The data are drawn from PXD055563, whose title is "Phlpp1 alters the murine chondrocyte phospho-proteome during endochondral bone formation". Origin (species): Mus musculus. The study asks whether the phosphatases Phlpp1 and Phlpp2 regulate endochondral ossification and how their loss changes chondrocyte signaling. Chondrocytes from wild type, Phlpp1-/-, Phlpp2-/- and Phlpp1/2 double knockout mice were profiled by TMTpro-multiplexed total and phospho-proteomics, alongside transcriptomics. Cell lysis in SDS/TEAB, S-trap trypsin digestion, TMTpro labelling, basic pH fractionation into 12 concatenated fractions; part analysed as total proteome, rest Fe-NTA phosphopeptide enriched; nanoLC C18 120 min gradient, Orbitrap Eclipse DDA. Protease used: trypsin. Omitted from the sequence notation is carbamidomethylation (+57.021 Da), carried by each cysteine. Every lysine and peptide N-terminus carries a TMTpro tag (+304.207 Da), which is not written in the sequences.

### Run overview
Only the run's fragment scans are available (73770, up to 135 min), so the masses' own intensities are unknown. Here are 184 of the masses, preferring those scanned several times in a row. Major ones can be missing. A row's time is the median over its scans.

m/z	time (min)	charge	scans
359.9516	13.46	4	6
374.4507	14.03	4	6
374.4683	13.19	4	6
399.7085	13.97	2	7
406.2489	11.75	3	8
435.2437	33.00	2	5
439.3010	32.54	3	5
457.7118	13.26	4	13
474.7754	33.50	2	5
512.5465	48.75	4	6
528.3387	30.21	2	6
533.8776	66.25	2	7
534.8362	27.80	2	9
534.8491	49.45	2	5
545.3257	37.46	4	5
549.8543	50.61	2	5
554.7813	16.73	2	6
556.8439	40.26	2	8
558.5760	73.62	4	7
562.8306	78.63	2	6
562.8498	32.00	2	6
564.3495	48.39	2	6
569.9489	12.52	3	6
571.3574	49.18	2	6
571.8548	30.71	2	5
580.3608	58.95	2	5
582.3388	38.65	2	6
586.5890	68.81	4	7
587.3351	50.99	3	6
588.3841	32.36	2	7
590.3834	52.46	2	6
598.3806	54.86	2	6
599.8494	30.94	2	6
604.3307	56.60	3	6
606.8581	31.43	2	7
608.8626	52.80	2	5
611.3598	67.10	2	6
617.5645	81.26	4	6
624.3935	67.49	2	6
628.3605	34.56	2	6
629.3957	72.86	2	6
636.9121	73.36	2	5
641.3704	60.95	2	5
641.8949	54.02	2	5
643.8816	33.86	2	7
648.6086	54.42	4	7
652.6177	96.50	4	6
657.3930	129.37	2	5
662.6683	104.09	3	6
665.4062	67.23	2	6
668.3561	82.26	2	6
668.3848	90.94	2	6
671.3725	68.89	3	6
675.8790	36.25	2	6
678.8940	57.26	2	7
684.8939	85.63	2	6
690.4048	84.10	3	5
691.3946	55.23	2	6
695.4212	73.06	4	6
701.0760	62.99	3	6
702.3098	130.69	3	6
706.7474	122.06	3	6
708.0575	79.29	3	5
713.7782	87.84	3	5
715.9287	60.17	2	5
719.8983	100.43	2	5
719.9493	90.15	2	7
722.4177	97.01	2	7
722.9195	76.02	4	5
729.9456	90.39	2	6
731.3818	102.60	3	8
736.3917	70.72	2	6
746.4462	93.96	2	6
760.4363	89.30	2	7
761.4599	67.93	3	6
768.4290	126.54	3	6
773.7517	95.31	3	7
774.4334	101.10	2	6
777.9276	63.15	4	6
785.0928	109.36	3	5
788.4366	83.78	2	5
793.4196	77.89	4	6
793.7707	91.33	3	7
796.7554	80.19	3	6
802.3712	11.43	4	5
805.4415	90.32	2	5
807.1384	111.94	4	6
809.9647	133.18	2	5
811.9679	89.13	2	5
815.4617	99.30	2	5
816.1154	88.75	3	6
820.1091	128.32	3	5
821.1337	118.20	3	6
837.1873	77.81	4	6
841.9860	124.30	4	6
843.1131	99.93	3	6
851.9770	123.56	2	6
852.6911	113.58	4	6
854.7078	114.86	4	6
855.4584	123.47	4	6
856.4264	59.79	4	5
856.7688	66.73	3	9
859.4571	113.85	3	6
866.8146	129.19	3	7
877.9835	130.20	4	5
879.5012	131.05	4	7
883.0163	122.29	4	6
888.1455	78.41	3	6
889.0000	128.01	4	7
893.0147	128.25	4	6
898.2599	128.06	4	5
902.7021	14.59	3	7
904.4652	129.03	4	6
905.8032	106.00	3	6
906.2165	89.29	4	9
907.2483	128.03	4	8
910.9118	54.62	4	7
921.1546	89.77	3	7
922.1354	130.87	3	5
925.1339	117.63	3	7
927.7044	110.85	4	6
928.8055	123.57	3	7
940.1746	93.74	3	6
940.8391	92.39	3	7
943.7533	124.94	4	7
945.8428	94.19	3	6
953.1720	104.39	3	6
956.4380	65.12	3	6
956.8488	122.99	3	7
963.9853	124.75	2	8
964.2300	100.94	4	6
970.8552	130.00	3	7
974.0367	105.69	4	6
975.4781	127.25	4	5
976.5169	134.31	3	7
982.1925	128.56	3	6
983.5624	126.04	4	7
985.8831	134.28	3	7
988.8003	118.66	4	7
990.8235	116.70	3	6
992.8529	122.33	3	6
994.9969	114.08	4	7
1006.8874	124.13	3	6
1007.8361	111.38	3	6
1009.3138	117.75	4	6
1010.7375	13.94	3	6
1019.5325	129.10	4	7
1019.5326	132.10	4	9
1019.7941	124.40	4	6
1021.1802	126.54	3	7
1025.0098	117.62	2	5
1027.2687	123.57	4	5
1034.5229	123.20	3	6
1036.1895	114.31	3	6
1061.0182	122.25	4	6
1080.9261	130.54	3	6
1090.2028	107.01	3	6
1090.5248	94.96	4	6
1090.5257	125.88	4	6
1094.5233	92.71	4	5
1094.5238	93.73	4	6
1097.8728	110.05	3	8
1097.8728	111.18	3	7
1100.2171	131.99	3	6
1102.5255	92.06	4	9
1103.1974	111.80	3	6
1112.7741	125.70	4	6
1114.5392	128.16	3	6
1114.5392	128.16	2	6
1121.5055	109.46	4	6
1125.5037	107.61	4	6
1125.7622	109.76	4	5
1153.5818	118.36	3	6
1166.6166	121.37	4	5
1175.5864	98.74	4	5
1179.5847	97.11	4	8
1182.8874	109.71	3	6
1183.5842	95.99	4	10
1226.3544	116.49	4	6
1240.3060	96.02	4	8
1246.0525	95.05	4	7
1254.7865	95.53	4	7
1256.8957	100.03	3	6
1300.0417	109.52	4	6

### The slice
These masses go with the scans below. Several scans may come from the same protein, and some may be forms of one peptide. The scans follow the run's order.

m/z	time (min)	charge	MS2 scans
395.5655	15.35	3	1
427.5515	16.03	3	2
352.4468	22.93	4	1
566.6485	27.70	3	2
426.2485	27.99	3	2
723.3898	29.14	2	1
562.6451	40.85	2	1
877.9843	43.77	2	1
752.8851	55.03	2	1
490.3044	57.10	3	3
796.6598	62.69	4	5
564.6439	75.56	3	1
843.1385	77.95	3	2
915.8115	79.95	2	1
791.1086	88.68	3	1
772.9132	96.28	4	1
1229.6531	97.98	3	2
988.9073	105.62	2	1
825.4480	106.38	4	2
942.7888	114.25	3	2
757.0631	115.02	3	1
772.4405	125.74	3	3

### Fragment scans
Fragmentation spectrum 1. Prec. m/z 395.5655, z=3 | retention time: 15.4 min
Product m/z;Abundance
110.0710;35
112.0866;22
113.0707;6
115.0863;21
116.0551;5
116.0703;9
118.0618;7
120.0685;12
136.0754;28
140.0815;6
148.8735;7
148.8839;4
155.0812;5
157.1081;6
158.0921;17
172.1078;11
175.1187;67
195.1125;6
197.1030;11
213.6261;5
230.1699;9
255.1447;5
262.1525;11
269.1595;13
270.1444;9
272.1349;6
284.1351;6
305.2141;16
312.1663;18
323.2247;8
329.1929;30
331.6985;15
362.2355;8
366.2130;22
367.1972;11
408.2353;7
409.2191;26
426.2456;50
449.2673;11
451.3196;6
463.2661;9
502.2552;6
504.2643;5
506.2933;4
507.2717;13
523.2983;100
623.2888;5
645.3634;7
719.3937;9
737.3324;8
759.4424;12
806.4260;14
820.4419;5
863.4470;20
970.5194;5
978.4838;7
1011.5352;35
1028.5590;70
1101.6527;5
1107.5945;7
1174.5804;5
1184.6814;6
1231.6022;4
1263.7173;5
Best hit: GSGRPPPGR
Probability correct: 0.99
Annotation: y5 (523.30) | y1 (175.12) | y4 (426.25) | y3 (329.19) | y4-NH3 (409.22) | imm R-NH3 (112.09) | y3-NH3 (312.17) | y1-NH3 (158.09) | intact tag (305.21) | b4 2+ (331.70) | y8-NH3 (806.43) | b5 (759.44) | y5 2+ (262.15) | b2 (449.27) | y7-NH3 (719.39) | b1 (362.24) | b4-NH3 (645.36) | y4-H2O (408.24) | prec (1184.68) | y1-H2O (157.11) | internal PP (195.11) | internal PG (155.08) | y4 2+ (213.63) | b3 (506.29)

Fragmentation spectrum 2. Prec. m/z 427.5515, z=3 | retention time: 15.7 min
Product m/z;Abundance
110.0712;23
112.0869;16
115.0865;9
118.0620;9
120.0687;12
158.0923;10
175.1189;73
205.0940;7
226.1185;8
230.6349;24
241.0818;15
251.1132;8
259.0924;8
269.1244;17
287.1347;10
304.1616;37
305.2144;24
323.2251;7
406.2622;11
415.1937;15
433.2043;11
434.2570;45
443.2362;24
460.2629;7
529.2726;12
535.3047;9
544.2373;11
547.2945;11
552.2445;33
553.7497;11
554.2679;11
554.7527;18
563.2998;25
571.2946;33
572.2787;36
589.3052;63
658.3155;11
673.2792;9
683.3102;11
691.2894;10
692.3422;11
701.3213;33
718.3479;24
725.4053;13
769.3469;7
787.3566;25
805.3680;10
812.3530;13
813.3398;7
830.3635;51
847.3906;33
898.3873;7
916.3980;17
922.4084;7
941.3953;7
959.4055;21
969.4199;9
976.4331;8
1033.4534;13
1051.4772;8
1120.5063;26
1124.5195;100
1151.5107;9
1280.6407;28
Best hit: EEEERER
Probability correct: 0.99
Annotation: y1 (175.12) | y4 (589.31) | y6-NH3 (830.36) | b1 (434.26) | y2 (304.16) | y4-NH3 (572.28) | y4-H2O (571.29) | y6 (847.39) | y5-NH3 (701.32) | prec (1280.64) | b2 (563.30) | y3 2+ (230.63) | y5 (718.35) | y3-NH3 (443.24) | intact tag (305.21) | imm R-NH3 (112.09) | y6-H2O 2+ (415.19) | internal EE-H2O (241.08) | b3 (692.34) | internal EEER (544.24) | a1 (406.26) | y1-NH3 (158.09) | y2-NH3 (287.13) | a2 (535.30) | internal EE (259.09) | y3 (460.26)

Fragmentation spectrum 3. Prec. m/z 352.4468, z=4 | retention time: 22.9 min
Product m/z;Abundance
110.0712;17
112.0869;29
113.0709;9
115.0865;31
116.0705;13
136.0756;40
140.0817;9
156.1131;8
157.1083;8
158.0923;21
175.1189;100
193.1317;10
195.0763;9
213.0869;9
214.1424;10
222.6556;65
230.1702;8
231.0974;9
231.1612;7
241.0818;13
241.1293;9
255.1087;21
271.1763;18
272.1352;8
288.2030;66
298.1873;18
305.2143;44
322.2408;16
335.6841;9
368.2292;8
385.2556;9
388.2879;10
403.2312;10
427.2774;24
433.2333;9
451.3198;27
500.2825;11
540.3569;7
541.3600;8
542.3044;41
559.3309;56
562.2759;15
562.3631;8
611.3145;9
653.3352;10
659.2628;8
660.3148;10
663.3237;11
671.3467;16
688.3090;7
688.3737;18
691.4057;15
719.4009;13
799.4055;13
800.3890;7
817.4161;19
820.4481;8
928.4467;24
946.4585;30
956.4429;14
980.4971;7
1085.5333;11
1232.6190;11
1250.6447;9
Best hit: REEEDRLR
Probability correct: 0.99
Annotation: y1 (175.12) | y2 (288.20) | y3 2+ (222.66) | y4 (559.33) | intact tag (305.21) | y4-NH3 (542.30) | y7 (946.46) | imm R-NH3 (112.09) | y3-NH3 (427.28) | y7-H2O (928.45) | y1-NH3 (158.09) | y6 (817.42) | y5 (688.37) | y2-NH3 (271.18) | y5-NH3 (671.35) | a3 (691.41) | b3 (719.40) | y6-H2O (799.41) | y3-NH3 2+ (214.14) | y5-H2O 2+ (335.68) | internal DR (272.14) | a2 (562.36) | y1-H2O (157.11) | b1 2+ (231.16) | y6-NH3 (800.39)

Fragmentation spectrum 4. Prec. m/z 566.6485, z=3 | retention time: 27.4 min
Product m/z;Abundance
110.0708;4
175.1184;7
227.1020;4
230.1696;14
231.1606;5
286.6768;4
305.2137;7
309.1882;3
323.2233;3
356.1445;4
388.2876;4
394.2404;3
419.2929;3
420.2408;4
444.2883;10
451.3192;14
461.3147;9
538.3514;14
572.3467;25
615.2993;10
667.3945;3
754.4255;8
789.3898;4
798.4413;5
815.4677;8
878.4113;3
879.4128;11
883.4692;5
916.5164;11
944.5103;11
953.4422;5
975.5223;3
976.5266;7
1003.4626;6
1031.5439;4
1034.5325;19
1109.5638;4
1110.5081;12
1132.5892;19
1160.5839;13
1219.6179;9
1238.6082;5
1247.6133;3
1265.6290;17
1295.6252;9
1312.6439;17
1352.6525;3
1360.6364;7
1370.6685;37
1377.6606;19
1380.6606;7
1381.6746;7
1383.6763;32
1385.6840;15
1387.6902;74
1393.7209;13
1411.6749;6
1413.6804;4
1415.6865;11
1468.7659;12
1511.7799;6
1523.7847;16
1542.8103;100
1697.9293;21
Best hit: RQPEESESK
Probability correct: 0.99
Annotation: b2-NH3 (572.35) | prec (1697.93) | a7 (1132.59) | y2 (538.35) | y1 (451.32) | b7 (1160.58) | b5 (944.51) | a5 (916.52) | y8-H2O (1219.62) | b1 (461.31) | b4 (815.47) | y4 (754.43) | intact tag (305.21) | b4-NH3 (798.44) | b1 2+ (231.16) | y5 (883.47) | b6 (1031.54) | internal PEE (356.14) | b2-NH3 2+ (286.68) | y7 (1109.56) | y3 (667.39) | b8 (1247.61)

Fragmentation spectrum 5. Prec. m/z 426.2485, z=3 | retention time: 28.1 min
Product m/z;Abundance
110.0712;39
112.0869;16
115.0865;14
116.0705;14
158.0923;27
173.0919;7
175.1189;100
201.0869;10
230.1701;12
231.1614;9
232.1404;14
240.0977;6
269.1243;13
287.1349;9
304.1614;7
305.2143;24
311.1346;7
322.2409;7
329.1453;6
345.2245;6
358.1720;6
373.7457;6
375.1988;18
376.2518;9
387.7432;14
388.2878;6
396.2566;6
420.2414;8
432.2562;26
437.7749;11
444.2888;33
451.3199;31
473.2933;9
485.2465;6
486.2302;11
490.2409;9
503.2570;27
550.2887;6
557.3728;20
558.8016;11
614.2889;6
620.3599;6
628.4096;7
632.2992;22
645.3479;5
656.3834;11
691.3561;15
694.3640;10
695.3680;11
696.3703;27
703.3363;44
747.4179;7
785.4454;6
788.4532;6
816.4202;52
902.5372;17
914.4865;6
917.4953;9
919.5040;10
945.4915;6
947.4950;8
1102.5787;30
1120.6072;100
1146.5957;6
Best hit: RLAEQAER
Probability correct: 0.99
Annotation: y1 (175.12) | y7 (816.42) | y6 (703.34) | y1-NH3 (158.09) | y4 (503.26) | intact tag (305.21) | y5 (632.30) | b2-NH3 (557.37) | y3 (375.20) | b5 (902.54) | imm R-NH3 (112.09) | b4 2+ (387.74) | y4-NH3 (486.23) | b1 2+ (231.16) | y2-NH3 (287.13) | prec-H2O 3+ (420.24) | internal AEQ-H2O (311.13) | y2 (304.16) | b3-NH3 (628.41) | y3-NH3 (358.17) | y4-H2O (485.25) | y5-H2O (614.29) | internal AEQ (329.15)

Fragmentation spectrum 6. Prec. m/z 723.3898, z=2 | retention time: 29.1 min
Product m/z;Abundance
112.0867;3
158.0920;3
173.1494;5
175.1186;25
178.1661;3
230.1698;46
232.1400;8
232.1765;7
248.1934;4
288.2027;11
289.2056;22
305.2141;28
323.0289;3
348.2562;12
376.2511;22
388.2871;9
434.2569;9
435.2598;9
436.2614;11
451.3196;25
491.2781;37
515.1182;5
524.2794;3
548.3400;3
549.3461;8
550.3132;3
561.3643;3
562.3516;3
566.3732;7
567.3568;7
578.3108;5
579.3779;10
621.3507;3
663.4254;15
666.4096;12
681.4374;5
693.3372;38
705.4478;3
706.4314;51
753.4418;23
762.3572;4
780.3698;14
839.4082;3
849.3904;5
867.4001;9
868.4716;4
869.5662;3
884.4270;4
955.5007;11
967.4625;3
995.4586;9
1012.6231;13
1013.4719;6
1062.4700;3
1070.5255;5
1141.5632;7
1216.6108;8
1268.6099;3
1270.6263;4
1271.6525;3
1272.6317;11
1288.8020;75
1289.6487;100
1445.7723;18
Best hit: ADSDSSQK
Probability correct: 0.99
Annotation: b4 (693.34) | b2 (491.28) | intact tag (305.21) | y1 (451.32) | y4 (753.44) | b1 (376.25) | prec (1445.77) | b5 (780.37) | a1 (348.26) | y3 (666.41) | y6 (955.50) | y2 (579.38) | b6 (867.40) | b7 (995.46) | y7 (1070.53) | b6-H2O (849.39) | b3 (578.31) | y5 (868.47) | b5-H2O (762.36) | a7 (967.46) | a3 (550.31) | y2-H2O (561.36) | a6 (839.41) | y2-NH3 (562.35)

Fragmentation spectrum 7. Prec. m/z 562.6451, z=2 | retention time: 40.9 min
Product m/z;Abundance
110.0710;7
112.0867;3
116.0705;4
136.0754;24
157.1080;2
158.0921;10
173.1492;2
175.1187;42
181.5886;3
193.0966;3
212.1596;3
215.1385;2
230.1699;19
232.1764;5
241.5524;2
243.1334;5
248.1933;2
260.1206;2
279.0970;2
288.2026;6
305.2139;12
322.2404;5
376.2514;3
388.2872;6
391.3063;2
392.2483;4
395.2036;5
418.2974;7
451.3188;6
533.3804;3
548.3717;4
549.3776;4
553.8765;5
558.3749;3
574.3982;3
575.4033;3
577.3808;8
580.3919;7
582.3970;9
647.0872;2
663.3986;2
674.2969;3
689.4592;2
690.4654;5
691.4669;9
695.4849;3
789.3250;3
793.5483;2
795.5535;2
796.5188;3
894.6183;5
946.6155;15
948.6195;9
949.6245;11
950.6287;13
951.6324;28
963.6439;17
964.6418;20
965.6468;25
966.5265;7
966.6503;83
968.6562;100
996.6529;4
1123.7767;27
Best hit: unassigned

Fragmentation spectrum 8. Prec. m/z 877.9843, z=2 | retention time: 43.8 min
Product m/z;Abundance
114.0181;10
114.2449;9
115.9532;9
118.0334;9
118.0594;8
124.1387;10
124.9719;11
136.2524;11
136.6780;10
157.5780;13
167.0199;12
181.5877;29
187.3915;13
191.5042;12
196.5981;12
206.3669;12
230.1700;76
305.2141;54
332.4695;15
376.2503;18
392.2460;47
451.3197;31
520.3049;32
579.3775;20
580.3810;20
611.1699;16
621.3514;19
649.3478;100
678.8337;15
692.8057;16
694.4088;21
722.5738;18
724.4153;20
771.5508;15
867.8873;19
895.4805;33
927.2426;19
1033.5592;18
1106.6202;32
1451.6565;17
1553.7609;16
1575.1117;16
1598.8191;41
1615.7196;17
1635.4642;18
Best hit: SQEPISNDQK selected as M+1
Probability correct: 0.99
Annotation: b3 (649.35) | intact tag (305.21) | b1 (392.25) | y5 (895.48) | b2 (520.30) | y1 (451.32) | y3 (694.41) | y2 M+1 (580.38) | y2 (579.38) | a3 (621.35)

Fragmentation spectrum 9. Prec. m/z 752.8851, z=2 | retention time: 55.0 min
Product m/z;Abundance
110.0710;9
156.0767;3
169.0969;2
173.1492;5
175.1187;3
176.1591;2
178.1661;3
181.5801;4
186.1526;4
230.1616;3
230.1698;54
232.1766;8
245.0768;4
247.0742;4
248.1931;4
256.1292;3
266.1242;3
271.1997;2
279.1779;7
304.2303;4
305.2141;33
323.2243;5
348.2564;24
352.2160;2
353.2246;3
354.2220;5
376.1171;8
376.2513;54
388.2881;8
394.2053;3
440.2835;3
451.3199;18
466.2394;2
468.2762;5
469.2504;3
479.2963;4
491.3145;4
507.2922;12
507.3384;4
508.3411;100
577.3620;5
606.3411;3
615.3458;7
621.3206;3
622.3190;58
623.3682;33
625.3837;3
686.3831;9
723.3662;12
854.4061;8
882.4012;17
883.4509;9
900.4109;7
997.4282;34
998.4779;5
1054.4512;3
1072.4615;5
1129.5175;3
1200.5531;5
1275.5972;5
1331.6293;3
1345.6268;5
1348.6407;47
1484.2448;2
Best hit: AMDEMN(+0.98)GK
Probability correct: 0.99
Annotation: y2 (508.34) | b3 (622.32) | b1 (376.25) | b6 (997.43) | intact tag (305.21) | y3 (623.37) | a1 (348.26) | y1 (451.32) | b5 (882.40) | b2 (507.29) | y5 (883.45) | internal MDE (376.12) | a5 (854.41) | y6 (998.48) | internal MD (247.07) | y2-NH3 (491.31) | internal DE (245.08) | a2 (479.30) | b7 (1054.45) | y3-NH3 (606.34) | y7 (1129.52)

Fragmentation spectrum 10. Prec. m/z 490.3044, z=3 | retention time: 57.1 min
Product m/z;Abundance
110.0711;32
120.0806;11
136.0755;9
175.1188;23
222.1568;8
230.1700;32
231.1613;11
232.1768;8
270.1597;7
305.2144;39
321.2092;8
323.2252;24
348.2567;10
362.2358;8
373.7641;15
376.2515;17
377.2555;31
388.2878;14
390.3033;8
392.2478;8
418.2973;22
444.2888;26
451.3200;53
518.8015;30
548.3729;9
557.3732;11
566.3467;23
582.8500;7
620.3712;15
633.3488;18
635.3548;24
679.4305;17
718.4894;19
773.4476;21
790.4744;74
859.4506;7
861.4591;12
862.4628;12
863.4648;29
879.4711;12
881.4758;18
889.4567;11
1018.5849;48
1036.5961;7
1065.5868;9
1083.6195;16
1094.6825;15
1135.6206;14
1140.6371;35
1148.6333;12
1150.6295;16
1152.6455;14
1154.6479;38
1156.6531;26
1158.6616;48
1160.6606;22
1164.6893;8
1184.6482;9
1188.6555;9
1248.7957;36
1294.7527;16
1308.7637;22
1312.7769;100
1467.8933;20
Best hit: RLTDLDK
Probability correct: 0.95
Annotation: b4 (790.47) | y1 (451.32) | b6 (1018.58) | intact tag (305.21) | y2 (566.35) | b4-NH3 (773.45) | y3 (679.43) | b1 2+ (231.16) | b2-NH3 (557.37)

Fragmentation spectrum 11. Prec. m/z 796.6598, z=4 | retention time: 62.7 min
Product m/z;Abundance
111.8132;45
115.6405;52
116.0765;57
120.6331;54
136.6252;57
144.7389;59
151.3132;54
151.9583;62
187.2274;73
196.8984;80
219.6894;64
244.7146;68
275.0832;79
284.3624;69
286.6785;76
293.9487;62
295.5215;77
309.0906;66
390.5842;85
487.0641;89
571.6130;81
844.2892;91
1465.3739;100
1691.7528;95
Best hit: DTLEGDNMYTCSHCGKKVR
Probability correct: 0.50
Annotation: b12 (1691.75)

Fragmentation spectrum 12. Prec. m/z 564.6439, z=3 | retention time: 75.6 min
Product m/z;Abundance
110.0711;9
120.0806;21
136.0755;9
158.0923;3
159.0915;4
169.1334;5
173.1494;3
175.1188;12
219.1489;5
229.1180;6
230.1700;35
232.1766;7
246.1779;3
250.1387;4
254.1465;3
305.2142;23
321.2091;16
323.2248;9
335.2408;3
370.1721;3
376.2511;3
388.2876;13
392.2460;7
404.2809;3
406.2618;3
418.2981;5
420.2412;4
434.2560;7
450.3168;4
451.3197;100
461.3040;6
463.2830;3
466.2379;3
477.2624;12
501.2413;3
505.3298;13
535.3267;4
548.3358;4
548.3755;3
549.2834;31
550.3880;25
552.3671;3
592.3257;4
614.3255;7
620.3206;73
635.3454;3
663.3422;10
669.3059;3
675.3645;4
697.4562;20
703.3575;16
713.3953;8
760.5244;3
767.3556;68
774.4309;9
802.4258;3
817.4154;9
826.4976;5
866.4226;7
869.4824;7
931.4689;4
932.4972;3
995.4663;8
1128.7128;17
Best hit: EDAM(+15.99)VEFVK
Probability correct: 0.99
Annotation: y1 (451.32) | b3 (620.32) | b4 (767.36) | b2 (549.28) | y2 (550.39) | intact tag (305.21) | imm F (120.08) | y3 (697.46) | b4-CH4SO (703.36) | b6 (995.47) | b5 (866.42) | b1 (434.26) | internal VE (229.12) | y4 (826.50) | b6-CH4SO (931.47) | a3 (592.33) | y5 2+ (463.28) | b5-CH4SO (802.43) | a1 (406.26)

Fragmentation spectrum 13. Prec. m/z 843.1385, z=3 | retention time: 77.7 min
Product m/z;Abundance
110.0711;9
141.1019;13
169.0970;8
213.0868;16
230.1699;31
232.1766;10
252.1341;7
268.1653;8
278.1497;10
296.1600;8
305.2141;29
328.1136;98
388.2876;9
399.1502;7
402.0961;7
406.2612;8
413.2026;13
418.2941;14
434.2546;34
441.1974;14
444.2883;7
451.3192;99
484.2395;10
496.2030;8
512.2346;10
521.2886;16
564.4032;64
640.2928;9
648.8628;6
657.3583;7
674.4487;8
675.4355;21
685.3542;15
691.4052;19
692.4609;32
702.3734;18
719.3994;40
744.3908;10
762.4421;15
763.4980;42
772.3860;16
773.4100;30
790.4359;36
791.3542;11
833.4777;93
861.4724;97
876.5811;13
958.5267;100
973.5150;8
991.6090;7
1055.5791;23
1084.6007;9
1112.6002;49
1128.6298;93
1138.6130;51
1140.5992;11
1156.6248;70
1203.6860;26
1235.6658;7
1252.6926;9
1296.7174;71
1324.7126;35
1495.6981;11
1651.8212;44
Best hit: REEAAPPTPAPDDLAQLK
Probability correct: 0.99
Annotation: b6 (958.53) | y1 (451.32) | internal PDD (328.11) | b5 (861.47) | a8 (1128.63) | a5 (833.48) | a10 (1296.72) | b8 (1156.62) | y2 (564.40) | b8-H2O (1138.61) | b13 (1651.82) | y4 (763.50) | b3 (719.40) | b4 (790.44) | b10 (1324.71) | y3 (692.46) | b4-NH3 (773.41) | intact tag (305.21) | y8 (1203.69) | b7 (1055.58) | y3-NH3 (675.44) | a3 (691.41) | b3-NH3 (702.37) | internal PD (213.09) | a4 (762.44) | internal PDDL (441.20) | y5 (876.58) | internal AP-CO (141.10) | internal PDDLA (512.23) | internal PPT-H2O (278.15) | internal PDDLAQ (640.29) | internal PAPDD (496.20) | internal AP (169.10) | internal PPT (296.16) | y3-H2O (674.45) | y6 (991.61) | b9-H2O (1235.67) | internal APDD (399.15)

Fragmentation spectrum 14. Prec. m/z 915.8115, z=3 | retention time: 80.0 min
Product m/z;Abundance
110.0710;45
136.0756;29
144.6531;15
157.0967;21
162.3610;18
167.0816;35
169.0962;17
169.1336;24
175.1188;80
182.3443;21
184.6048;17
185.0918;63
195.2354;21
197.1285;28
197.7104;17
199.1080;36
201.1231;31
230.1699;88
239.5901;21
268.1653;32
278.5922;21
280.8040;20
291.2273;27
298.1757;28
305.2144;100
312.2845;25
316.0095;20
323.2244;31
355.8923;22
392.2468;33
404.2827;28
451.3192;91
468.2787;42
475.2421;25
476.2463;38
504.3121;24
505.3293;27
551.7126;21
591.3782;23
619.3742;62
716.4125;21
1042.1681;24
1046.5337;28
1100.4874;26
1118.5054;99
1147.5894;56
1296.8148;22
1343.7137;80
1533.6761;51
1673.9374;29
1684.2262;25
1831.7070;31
Best hit: no reliable match

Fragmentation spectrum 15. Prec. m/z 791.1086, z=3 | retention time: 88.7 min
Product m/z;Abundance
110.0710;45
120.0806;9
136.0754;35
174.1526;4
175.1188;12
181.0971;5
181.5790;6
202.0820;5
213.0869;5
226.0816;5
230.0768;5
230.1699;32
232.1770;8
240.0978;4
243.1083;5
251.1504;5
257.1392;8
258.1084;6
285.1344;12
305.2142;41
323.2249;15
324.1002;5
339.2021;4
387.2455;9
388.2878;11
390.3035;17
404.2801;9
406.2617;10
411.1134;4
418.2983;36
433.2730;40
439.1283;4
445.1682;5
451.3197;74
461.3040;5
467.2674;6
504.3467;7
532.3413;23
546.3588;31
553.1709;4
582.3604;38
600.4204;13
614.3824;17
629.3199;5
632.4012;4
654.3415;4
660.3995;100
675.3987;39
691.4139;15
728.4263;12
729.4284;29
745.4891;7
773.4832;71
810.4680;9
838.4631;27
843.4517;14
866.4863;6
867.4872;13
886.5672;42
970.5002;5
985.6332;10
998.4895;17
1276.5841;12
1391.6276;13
Best hit: QVQLLVSNQDVDNYK
Probability correct: 0.99
Annotation: b3 (660.40) | y1 (451.32) | b4 (773.48) | b5 (886.57) | intact tag (305.21) | b1 (433.27) | imm Y (136.08) | b2 (532.34) | y2 (614.38) | y4 (843.45) | y3 (728.43) | b6 (985.63) | a4 (745.49) | a2 (504.35) | internal SN (202.08) | internal NQ (243.11) | internal SNQD (445.17) | internal DN (230.08) | a3 (632.40)
Likely co-fragmented peptide: IQEYCYDNIHFMK [z=3] - b2 (546.36) | y2 (582.36) | b3 (675.40) | y3 (729.43) | b4 (838.46) | y4 (866.49) | b5 (998.49) | b7 (1276.58)

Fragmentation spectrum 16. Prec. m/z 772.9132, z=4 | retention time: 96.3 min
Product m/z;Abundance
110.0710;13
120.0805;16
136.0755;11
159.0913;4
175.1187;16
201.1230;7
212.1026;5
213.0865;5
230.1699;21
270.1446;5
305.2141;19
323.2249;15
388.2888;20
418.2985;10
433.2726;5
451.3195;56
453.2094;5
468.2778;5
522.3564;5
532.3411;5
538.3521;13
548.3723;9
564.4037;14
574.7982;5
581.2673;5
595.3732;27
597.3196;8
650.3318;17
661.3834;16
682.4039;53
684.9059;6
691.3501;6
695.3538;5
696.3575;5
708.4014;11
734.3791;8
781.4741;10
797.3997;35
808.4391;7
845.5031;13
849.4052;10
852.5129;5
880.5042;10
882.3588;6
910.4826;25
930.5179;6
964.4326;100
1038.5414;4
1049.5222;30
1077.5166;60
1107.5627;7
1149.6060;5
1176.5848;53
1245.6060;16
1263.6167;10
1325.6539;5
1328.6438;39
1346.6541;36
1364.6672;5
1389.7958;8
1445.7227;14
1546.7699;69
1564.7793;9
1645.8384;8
Best hit: YEHDDIVSTVTVLSSGTQAVSGSK
Probability correct: 0.99
Annotation: b5 (964.43) | b11-H2O (1546.77) | b6 (1077.52) | y1 (451.32) | b7 (1176.58) | y4 (682.40) | b9-H2O (1346.65) | a6 (1049.52) | y3 (595.37) | intact tag (305.21) | b8-H2O (1245.61) | b10-H2O (1445.72) | y2 (538.35) | imm H (110.07) | imm Y (136.08) | b4 (849.41) | b8 (1263.62) | y5 (781.47) | b11 (1564.78) | b2 (597.32) | b3 (734.38) | b12-H2O (1645.84) | internal TV (201.12) | b9 (1364.67) | y6 (852.51) | b1 (468.28)

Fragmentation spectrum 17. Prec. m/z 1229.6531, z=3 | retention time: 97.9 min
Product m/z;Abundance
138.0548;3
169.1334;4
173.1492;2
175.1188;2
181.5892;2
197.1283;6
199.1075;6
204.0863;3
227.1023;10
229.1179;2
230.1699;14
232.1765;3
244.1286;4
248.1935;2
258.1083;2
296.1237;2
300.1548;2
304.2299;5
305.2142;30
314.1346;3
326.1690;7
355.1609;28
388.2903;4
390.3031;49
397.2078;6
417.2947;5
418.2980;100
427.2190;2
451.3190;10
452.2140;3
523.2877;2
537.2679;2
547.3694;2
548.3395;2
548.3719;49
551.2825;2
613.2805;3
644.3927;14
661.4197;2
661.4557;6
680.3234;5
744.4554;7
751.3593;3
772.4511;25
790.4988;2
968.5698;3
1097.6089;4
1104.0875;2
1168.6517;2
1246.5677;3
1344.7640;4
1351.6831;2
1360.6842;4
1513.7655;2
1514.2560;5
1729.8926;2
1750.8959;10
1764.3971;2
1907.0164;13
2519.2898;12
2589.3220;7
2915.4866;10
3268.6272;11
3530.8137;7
Best hit: LPEQPVEAPSEIADSSMTRPQESLELPK
Probability correct: 0.90
Annotation: b1 (418.30) | a1 (390.30) | y2 (548.37) | intact tag (305.21) | internal PEQ (355.16) | b4 (772.45) | b3 (644.39) | y14 (1907.02) | y20 (2519.29) | y24 (2915.49) | internal PE (227.10) | y1 (451.32) | internal PVE (326.17) | a4 (744.46) | y3 (661.46) | internal PE-CO (199.11) | internal PV (197.13) | internal PVEA (397.21) | internal PEQPVE (680.32) | internal PV-CO (169.13) | y9 (1344.76) | b7 (1097.61) | internal PEQP (452.21) | internal PSE (314.13) | internal PSEIAD (613.28) | b6 (968.57) | internal EQ (258.11) | b8 (1168.65) | internal PSE-H2O (296.12) | y4 (790.50) | internal PEQPV (551.28) | internal VE (229.12) | internal VEA (300.15) | internal PSEI (427.22) | y22-NH3 2+ (1351.68)

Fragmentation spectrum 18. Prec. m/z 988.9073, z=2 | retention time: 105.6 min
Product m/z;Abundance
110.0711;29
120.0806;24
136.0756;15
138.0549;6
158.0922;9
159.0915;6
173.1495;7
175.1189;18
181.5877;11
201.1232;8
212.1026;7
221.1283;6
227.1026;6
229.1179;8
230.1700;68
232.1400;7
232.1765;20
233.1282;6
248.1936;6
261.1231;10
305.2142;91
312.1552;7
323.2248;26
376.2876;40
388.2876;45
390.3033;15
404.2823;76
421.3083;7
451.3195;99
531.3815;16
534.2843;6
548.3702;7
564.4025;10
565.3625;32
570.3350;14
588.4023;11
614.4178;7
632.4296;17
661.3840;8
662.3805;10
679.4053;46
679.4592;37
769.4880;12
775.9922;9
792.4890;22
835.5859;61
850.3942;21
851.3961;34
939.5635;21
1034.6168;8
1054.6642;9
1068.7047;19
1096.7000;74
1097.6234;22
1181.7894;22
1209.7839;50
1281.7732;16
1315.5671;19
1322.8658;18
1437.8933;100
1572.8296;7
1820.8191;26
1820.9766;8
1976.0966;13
Best hit: none found

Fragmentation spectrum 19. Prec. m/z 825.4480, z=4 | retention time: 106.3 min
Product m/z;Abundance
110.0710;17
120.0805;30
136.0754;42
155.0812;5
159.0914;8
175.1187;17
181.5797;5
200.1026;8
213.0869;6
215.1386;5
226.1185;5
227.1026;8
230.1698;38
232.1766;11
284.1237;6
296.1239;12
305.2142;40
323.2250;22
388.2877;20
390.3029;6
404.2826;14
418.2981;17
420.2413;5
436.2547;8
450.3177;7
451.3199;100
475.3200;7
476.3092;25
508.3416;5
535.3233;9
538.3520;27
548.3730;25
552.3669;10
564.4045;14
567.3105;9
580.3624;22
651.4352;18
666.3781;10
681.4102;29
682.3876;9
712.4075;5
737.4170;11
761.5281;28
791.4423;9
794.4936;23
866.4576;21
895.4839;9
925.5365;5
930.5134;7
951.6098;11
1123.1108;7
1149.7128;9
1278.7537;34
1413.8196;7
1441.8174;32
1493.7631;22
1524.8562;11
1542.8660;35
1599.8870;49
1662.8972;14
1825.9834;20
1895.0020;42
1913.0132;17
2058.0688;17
Best hit: VKDPTEYTGPESYVAQMITEK
Probability correct: 0.99
Annotation: y1 (451.32) | b9 (1599.89) | b12-H2O (1895.00) | imm Y (136.08) | intact tag (305.21) | b8 (1542.87) | b6 (1278.75) | b7 (1441.82) | y3 (681.41) | b3 2+ (476.31) | y4 (794.49) | y2 (580.36) | b11 (1825.98) | b13-H2O (2058.07) | b12 (1913.01) | b1 (404.28) | b8-H2O (1524.86) | b3 (951.61) | b5 (1149.71) | b9-H2O 2+ (791.44) | internal AQ (200.10) | internal PE (227.10) | a7 (1413.82) | internal GPE (284.12) | internal DP (213.09) | internal GP (155.08) | b7-H2O 2+ (712.41) | y5 (925.54) | internal IT (215.14)

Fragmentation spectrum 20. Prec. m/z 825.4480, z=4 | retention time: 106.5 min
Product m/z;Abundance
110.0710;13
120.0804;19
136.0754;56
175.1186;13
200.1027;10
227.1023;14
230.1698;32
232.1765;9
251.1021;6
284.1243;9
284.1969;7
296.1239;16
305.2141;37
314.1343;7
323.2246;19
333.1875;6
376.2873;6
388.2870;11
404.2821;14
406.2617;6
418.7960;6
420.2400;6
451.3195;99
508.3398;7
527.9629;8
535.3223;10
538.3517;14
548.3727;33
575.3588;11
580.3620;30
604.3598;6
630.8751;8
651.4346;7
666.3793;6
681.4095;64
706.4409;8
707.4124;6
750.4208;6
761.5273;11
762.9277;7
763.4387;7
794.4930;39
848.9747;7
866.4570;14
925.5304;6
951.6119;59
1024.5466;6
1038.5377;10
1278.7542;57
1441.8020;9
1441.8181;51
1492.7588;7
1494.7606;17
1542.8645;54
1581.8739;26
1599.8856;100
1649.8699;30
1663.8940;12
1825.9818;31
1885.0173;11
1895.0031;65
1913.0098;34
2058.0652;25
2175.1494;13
Same precursor as scan 19 and at about the same time. Shared peaks include that scan's b9, b11, b12, y1, y2, y3, y4 and y5.
Best hit: VKDPTEYTGPESYVAQMITEK
Probability correct: 0.99
Annotation: b9 (1599.89) | y1 (451.32) | b12-H2O (1895.00) | y3 (681.41) | b3 (951.61) | b6 (1278.75) | imm Y (136.08) | b8 (1542.86) | b7 (1441.82) | y4 (794.49) | intact tag (305.21) | b12 (1913.01) | b11 (1825.98) | y2 (580.36) | b9-H2O (1581.87) | b13-H2O (2058.07) | internal DPT-H2O (296.12) | b1 (404.28) | internal PE (227.10) | b14 (2175.15) | b5 2+ (575.36) | a12 (1885.02) | internal AQ (200.10) | b13 2+ (1038.54) | internal GPE (284.12) | b6-H2O 2+ (630.88) | b8-H2O 2+ (762.93) | internal DPT (314.13) | b10 2+ (848.97) | b2 2+ (418.80) | internal SY (251.10) | y5 (925.53) | a1 (376.29)

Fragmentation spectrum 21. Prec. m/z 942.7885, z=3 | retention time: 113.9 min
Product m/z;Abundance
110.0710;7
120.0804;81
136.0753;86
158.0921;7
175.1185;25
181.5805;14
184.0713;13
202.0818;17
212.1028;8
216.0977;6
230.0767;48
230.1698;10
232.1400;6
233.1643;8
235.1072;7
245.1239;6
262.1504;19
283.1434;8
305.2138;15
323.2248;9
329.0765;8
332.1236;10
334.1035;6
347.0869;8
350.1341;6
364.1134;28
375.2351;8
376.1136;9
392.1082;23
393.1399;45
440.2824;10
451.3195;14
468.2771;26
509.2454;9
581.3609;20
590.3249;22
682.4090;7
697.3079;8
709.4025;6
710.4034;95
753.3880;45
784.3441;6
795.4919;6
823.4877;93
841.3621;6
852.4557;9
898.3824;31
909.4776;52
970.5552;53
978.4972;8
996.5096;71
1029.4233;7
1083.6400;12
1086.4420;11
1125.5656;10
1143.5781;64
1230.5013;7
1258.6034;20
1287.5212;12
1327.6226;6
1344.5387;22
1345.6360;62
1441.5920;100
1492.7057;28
Best hit: YIELFLNSTPGGGSGMGGSGMGGYGR
Probability correct: 0.99
Annotation: y17 (1441.59) | b3 (710.40) | b4 (823.49) | imm Y (136.08) | imm F (120.08) | b5 (970.56) | y10 (898.38) | b1 (468.28) | y1 (175.12) | y16 (1344.54) | b2 (581.36) | internal NS (202.08) | intact tag (305.21) | internal NS-H2O (184.07) | b6 (1083.64) | y15 (1287.52) | y12 (1086.44) | a1 (440.28) | y5 (509.25) | y7 (697.31) | internal PGG (212.10) | y1-NH3 (158.09) | y11 (1029.42) | a3 (682.41) | y14 (1230.50) | y8 (784.34) | y9 (841.36) | a4 (795.49) | y2 (232.14)

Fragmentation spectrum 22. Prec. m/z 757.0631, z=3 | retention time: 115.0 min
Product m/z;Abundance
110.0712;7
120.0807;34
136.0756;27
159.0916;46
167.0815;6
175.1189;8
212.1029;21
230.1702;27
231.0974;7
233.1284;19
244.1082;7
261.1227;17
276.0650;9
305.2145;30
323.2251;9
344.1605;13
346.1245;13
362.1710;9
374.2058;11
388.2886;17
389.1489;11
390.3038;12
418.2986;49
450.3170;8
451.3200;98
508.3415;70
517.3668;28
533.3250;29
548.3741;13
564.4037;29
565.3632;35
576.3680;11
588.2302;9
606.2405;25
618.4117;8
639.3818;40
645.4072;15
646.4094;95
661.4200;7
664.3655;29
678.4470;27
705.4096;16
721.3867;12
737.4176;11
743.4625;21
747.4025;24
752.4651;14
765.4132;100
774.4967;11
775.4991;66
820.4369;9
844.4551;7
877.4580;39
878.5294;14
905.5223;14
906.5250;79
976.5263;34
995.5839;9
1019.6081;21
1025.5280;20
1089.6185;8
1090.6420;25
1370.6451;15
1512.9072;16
Best hit: LDMTPYTEDFLMGK
Probability correct: 0.99
Annotation: b4 (765.41) | y1 (451.32) | y2 (508.34) | b1 (418.30) | y3 (639.38) | imm F (120.08) | intact tag (305.21) | b2 (533.33) | b3 (664.37) | imm Y (136.08) | internal PYTED (606.24) | b4-H2O (747.40) | b6 (1025.53) | b9 (1370.65) | y4 (752.47) | internal TPY-H2O (344.16) | internal TED (346.12) | a1 (390.30) | a4 (737.42) | internal TPY (362.17) | b5-H2O (844.46)
Likely co-fragmented peptide: IVEPYIAWGYPNLK [z=3] - b2 (517.37) | y2 (564.40) | b3 (646.41) | y3 (678.45) | b4 (743.46) | y4 (775.50) | b5 (906.53) | y6 (995.58) | b6 (1019.61) | b7 (1090.64)

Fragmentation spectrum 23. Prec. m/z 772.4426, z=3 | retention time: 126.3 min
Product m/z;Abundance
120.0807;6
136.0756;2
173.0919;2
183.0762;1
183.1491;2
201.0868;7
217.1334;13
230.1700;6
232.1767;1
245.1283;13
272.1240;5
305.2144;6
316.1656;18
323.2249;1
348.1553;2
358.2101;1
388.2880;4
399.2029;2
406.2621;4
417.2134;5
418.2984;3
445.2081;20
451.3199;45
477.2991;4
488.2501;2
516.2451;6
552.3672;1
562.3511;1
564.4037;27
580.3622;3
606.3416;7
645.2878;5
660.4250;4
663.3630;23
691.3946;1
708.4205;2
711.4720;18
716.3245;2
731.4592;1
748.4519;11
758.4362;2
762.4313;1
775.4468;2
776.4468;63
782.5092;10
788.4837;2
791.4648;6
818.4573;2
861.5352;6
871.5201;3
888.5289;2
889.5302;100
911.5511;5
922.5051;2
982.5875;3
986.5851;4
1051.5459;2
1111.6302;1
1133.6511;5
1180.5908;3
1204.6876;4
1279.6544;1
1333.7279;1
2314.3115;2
Best hit: TAEGLLPFAEAEAFLK
Probability correct: 0.99
Annotation: b6 (889.53) | b5 (776.45) | y1 (451.32) | y2 (564.40) | b4 (663.36) | internal PFAE (445.21) | y3 (711.47) | internal PFA (316.17) | internal PF (245.13) | internal PF-CO (217.13) | a5 (748.45) | y4 (782.51) | b3 (606.34) | internal AE (201.09) | a6 (861.54) | internal PFAEA (516.25) | imm F (120.08) | intact tag (305.21) | b8 (1133.65) | y5 (911.55) | internal PFAEAE (645.29) | internal AEA (272.12) | b1 (406.26) | b7 (986.59) | b9 (1204.69) | b2 (477.30) | y6 (982.59) | b6-H2O (871.52) | internal FAE (348.16) | b5-H2O (758.44) | internal AE-CO (173.09) | y7 (1111.63) | b10 (1333.73) | internal AE-H2O (183.08) | internal LPF (358.21)

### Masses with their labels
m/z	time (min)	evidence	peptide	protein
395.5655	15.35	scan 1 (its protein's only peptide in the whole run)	GSGRPPPGR	Nop9 (rests on one peptide)
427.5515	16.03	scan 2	EEEERER	Acbd3 (or a close relative)
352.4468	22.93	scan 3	REEEDRLR	a variant or close relative of Acbd3
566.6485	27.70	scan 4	RQPEESESK	Son
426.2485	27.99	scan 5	RLAEQAER	Ywhag (or a close relative)
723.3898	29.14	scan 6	ADSDSSQK	Arhgef2
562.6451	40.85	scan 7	unassigned	-
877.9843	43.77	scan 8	SQEPISNDQK selected as M+1	Mtdh
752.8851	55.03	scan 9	AMDEMN(+0.98)GK	Hnrnpr
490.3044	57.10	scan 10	RLTDLDK	Son
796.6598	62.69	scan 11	DTLEGDNMYTCSHCGKKVR (only a guess)	Usp34, if the peptide is right
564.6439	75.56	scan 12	EDAM(+15.99)VEFVK	Acbd3
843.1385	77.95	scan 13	REEAAPPTPAPDDLAQLK	Mtdh
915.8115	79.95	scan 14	unassigned	-
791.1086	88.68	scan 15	QVQLLVSNQDVDNYK	Itpr2
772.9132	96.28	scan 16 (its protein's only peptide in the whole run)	YEHDDIVSTVTVLSSGTQAVSGSK	Wdr77 (rests on one peptide)
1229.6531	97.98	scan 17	LPEQPVEAPSEIADSSMTRPQESLELPK	Son
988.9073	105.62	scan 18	unassigned	-
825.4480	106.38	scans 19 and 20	VKDPTEYTGPESYVAQMITEK	Itpr2
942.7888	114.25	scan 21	YIELFLNSTPGGGSGMGGSGMGGYGR	Hnrnph3
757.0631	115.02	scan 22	LDMTPYTEDFLMGK	Usp34
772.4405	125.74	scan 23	TAEGLLPFAEAEAFLK	Map7d1

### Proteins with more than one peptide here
- Scans 2, 3 and 12: 3 peptides of Golgi resident protein GCP60 (Acbd3, Q8BMP6) or of its close relatives.
- Scans 4, 10 and 17: 3 peptides of Protein SON (Son, Q9QX47). These scans cover residues 131-139, 334-361 and 2067-2073 of its 2444 residues.
- Scans 8 and 13: 2 peptides of Protein LYRIC (Mtdh, Q80WJ7). These scans cover residues 89-106 and 412-421 of its 579 residues.
- Scans 15, 19 and 20: 2 peptides of Inositol 1,4,5-trisphosphate-gated calcium channel ITPR2 (Itpr2, Q9Z329). These scans cover residues 1096-1110 and 2601-2621 of its 2701 residues.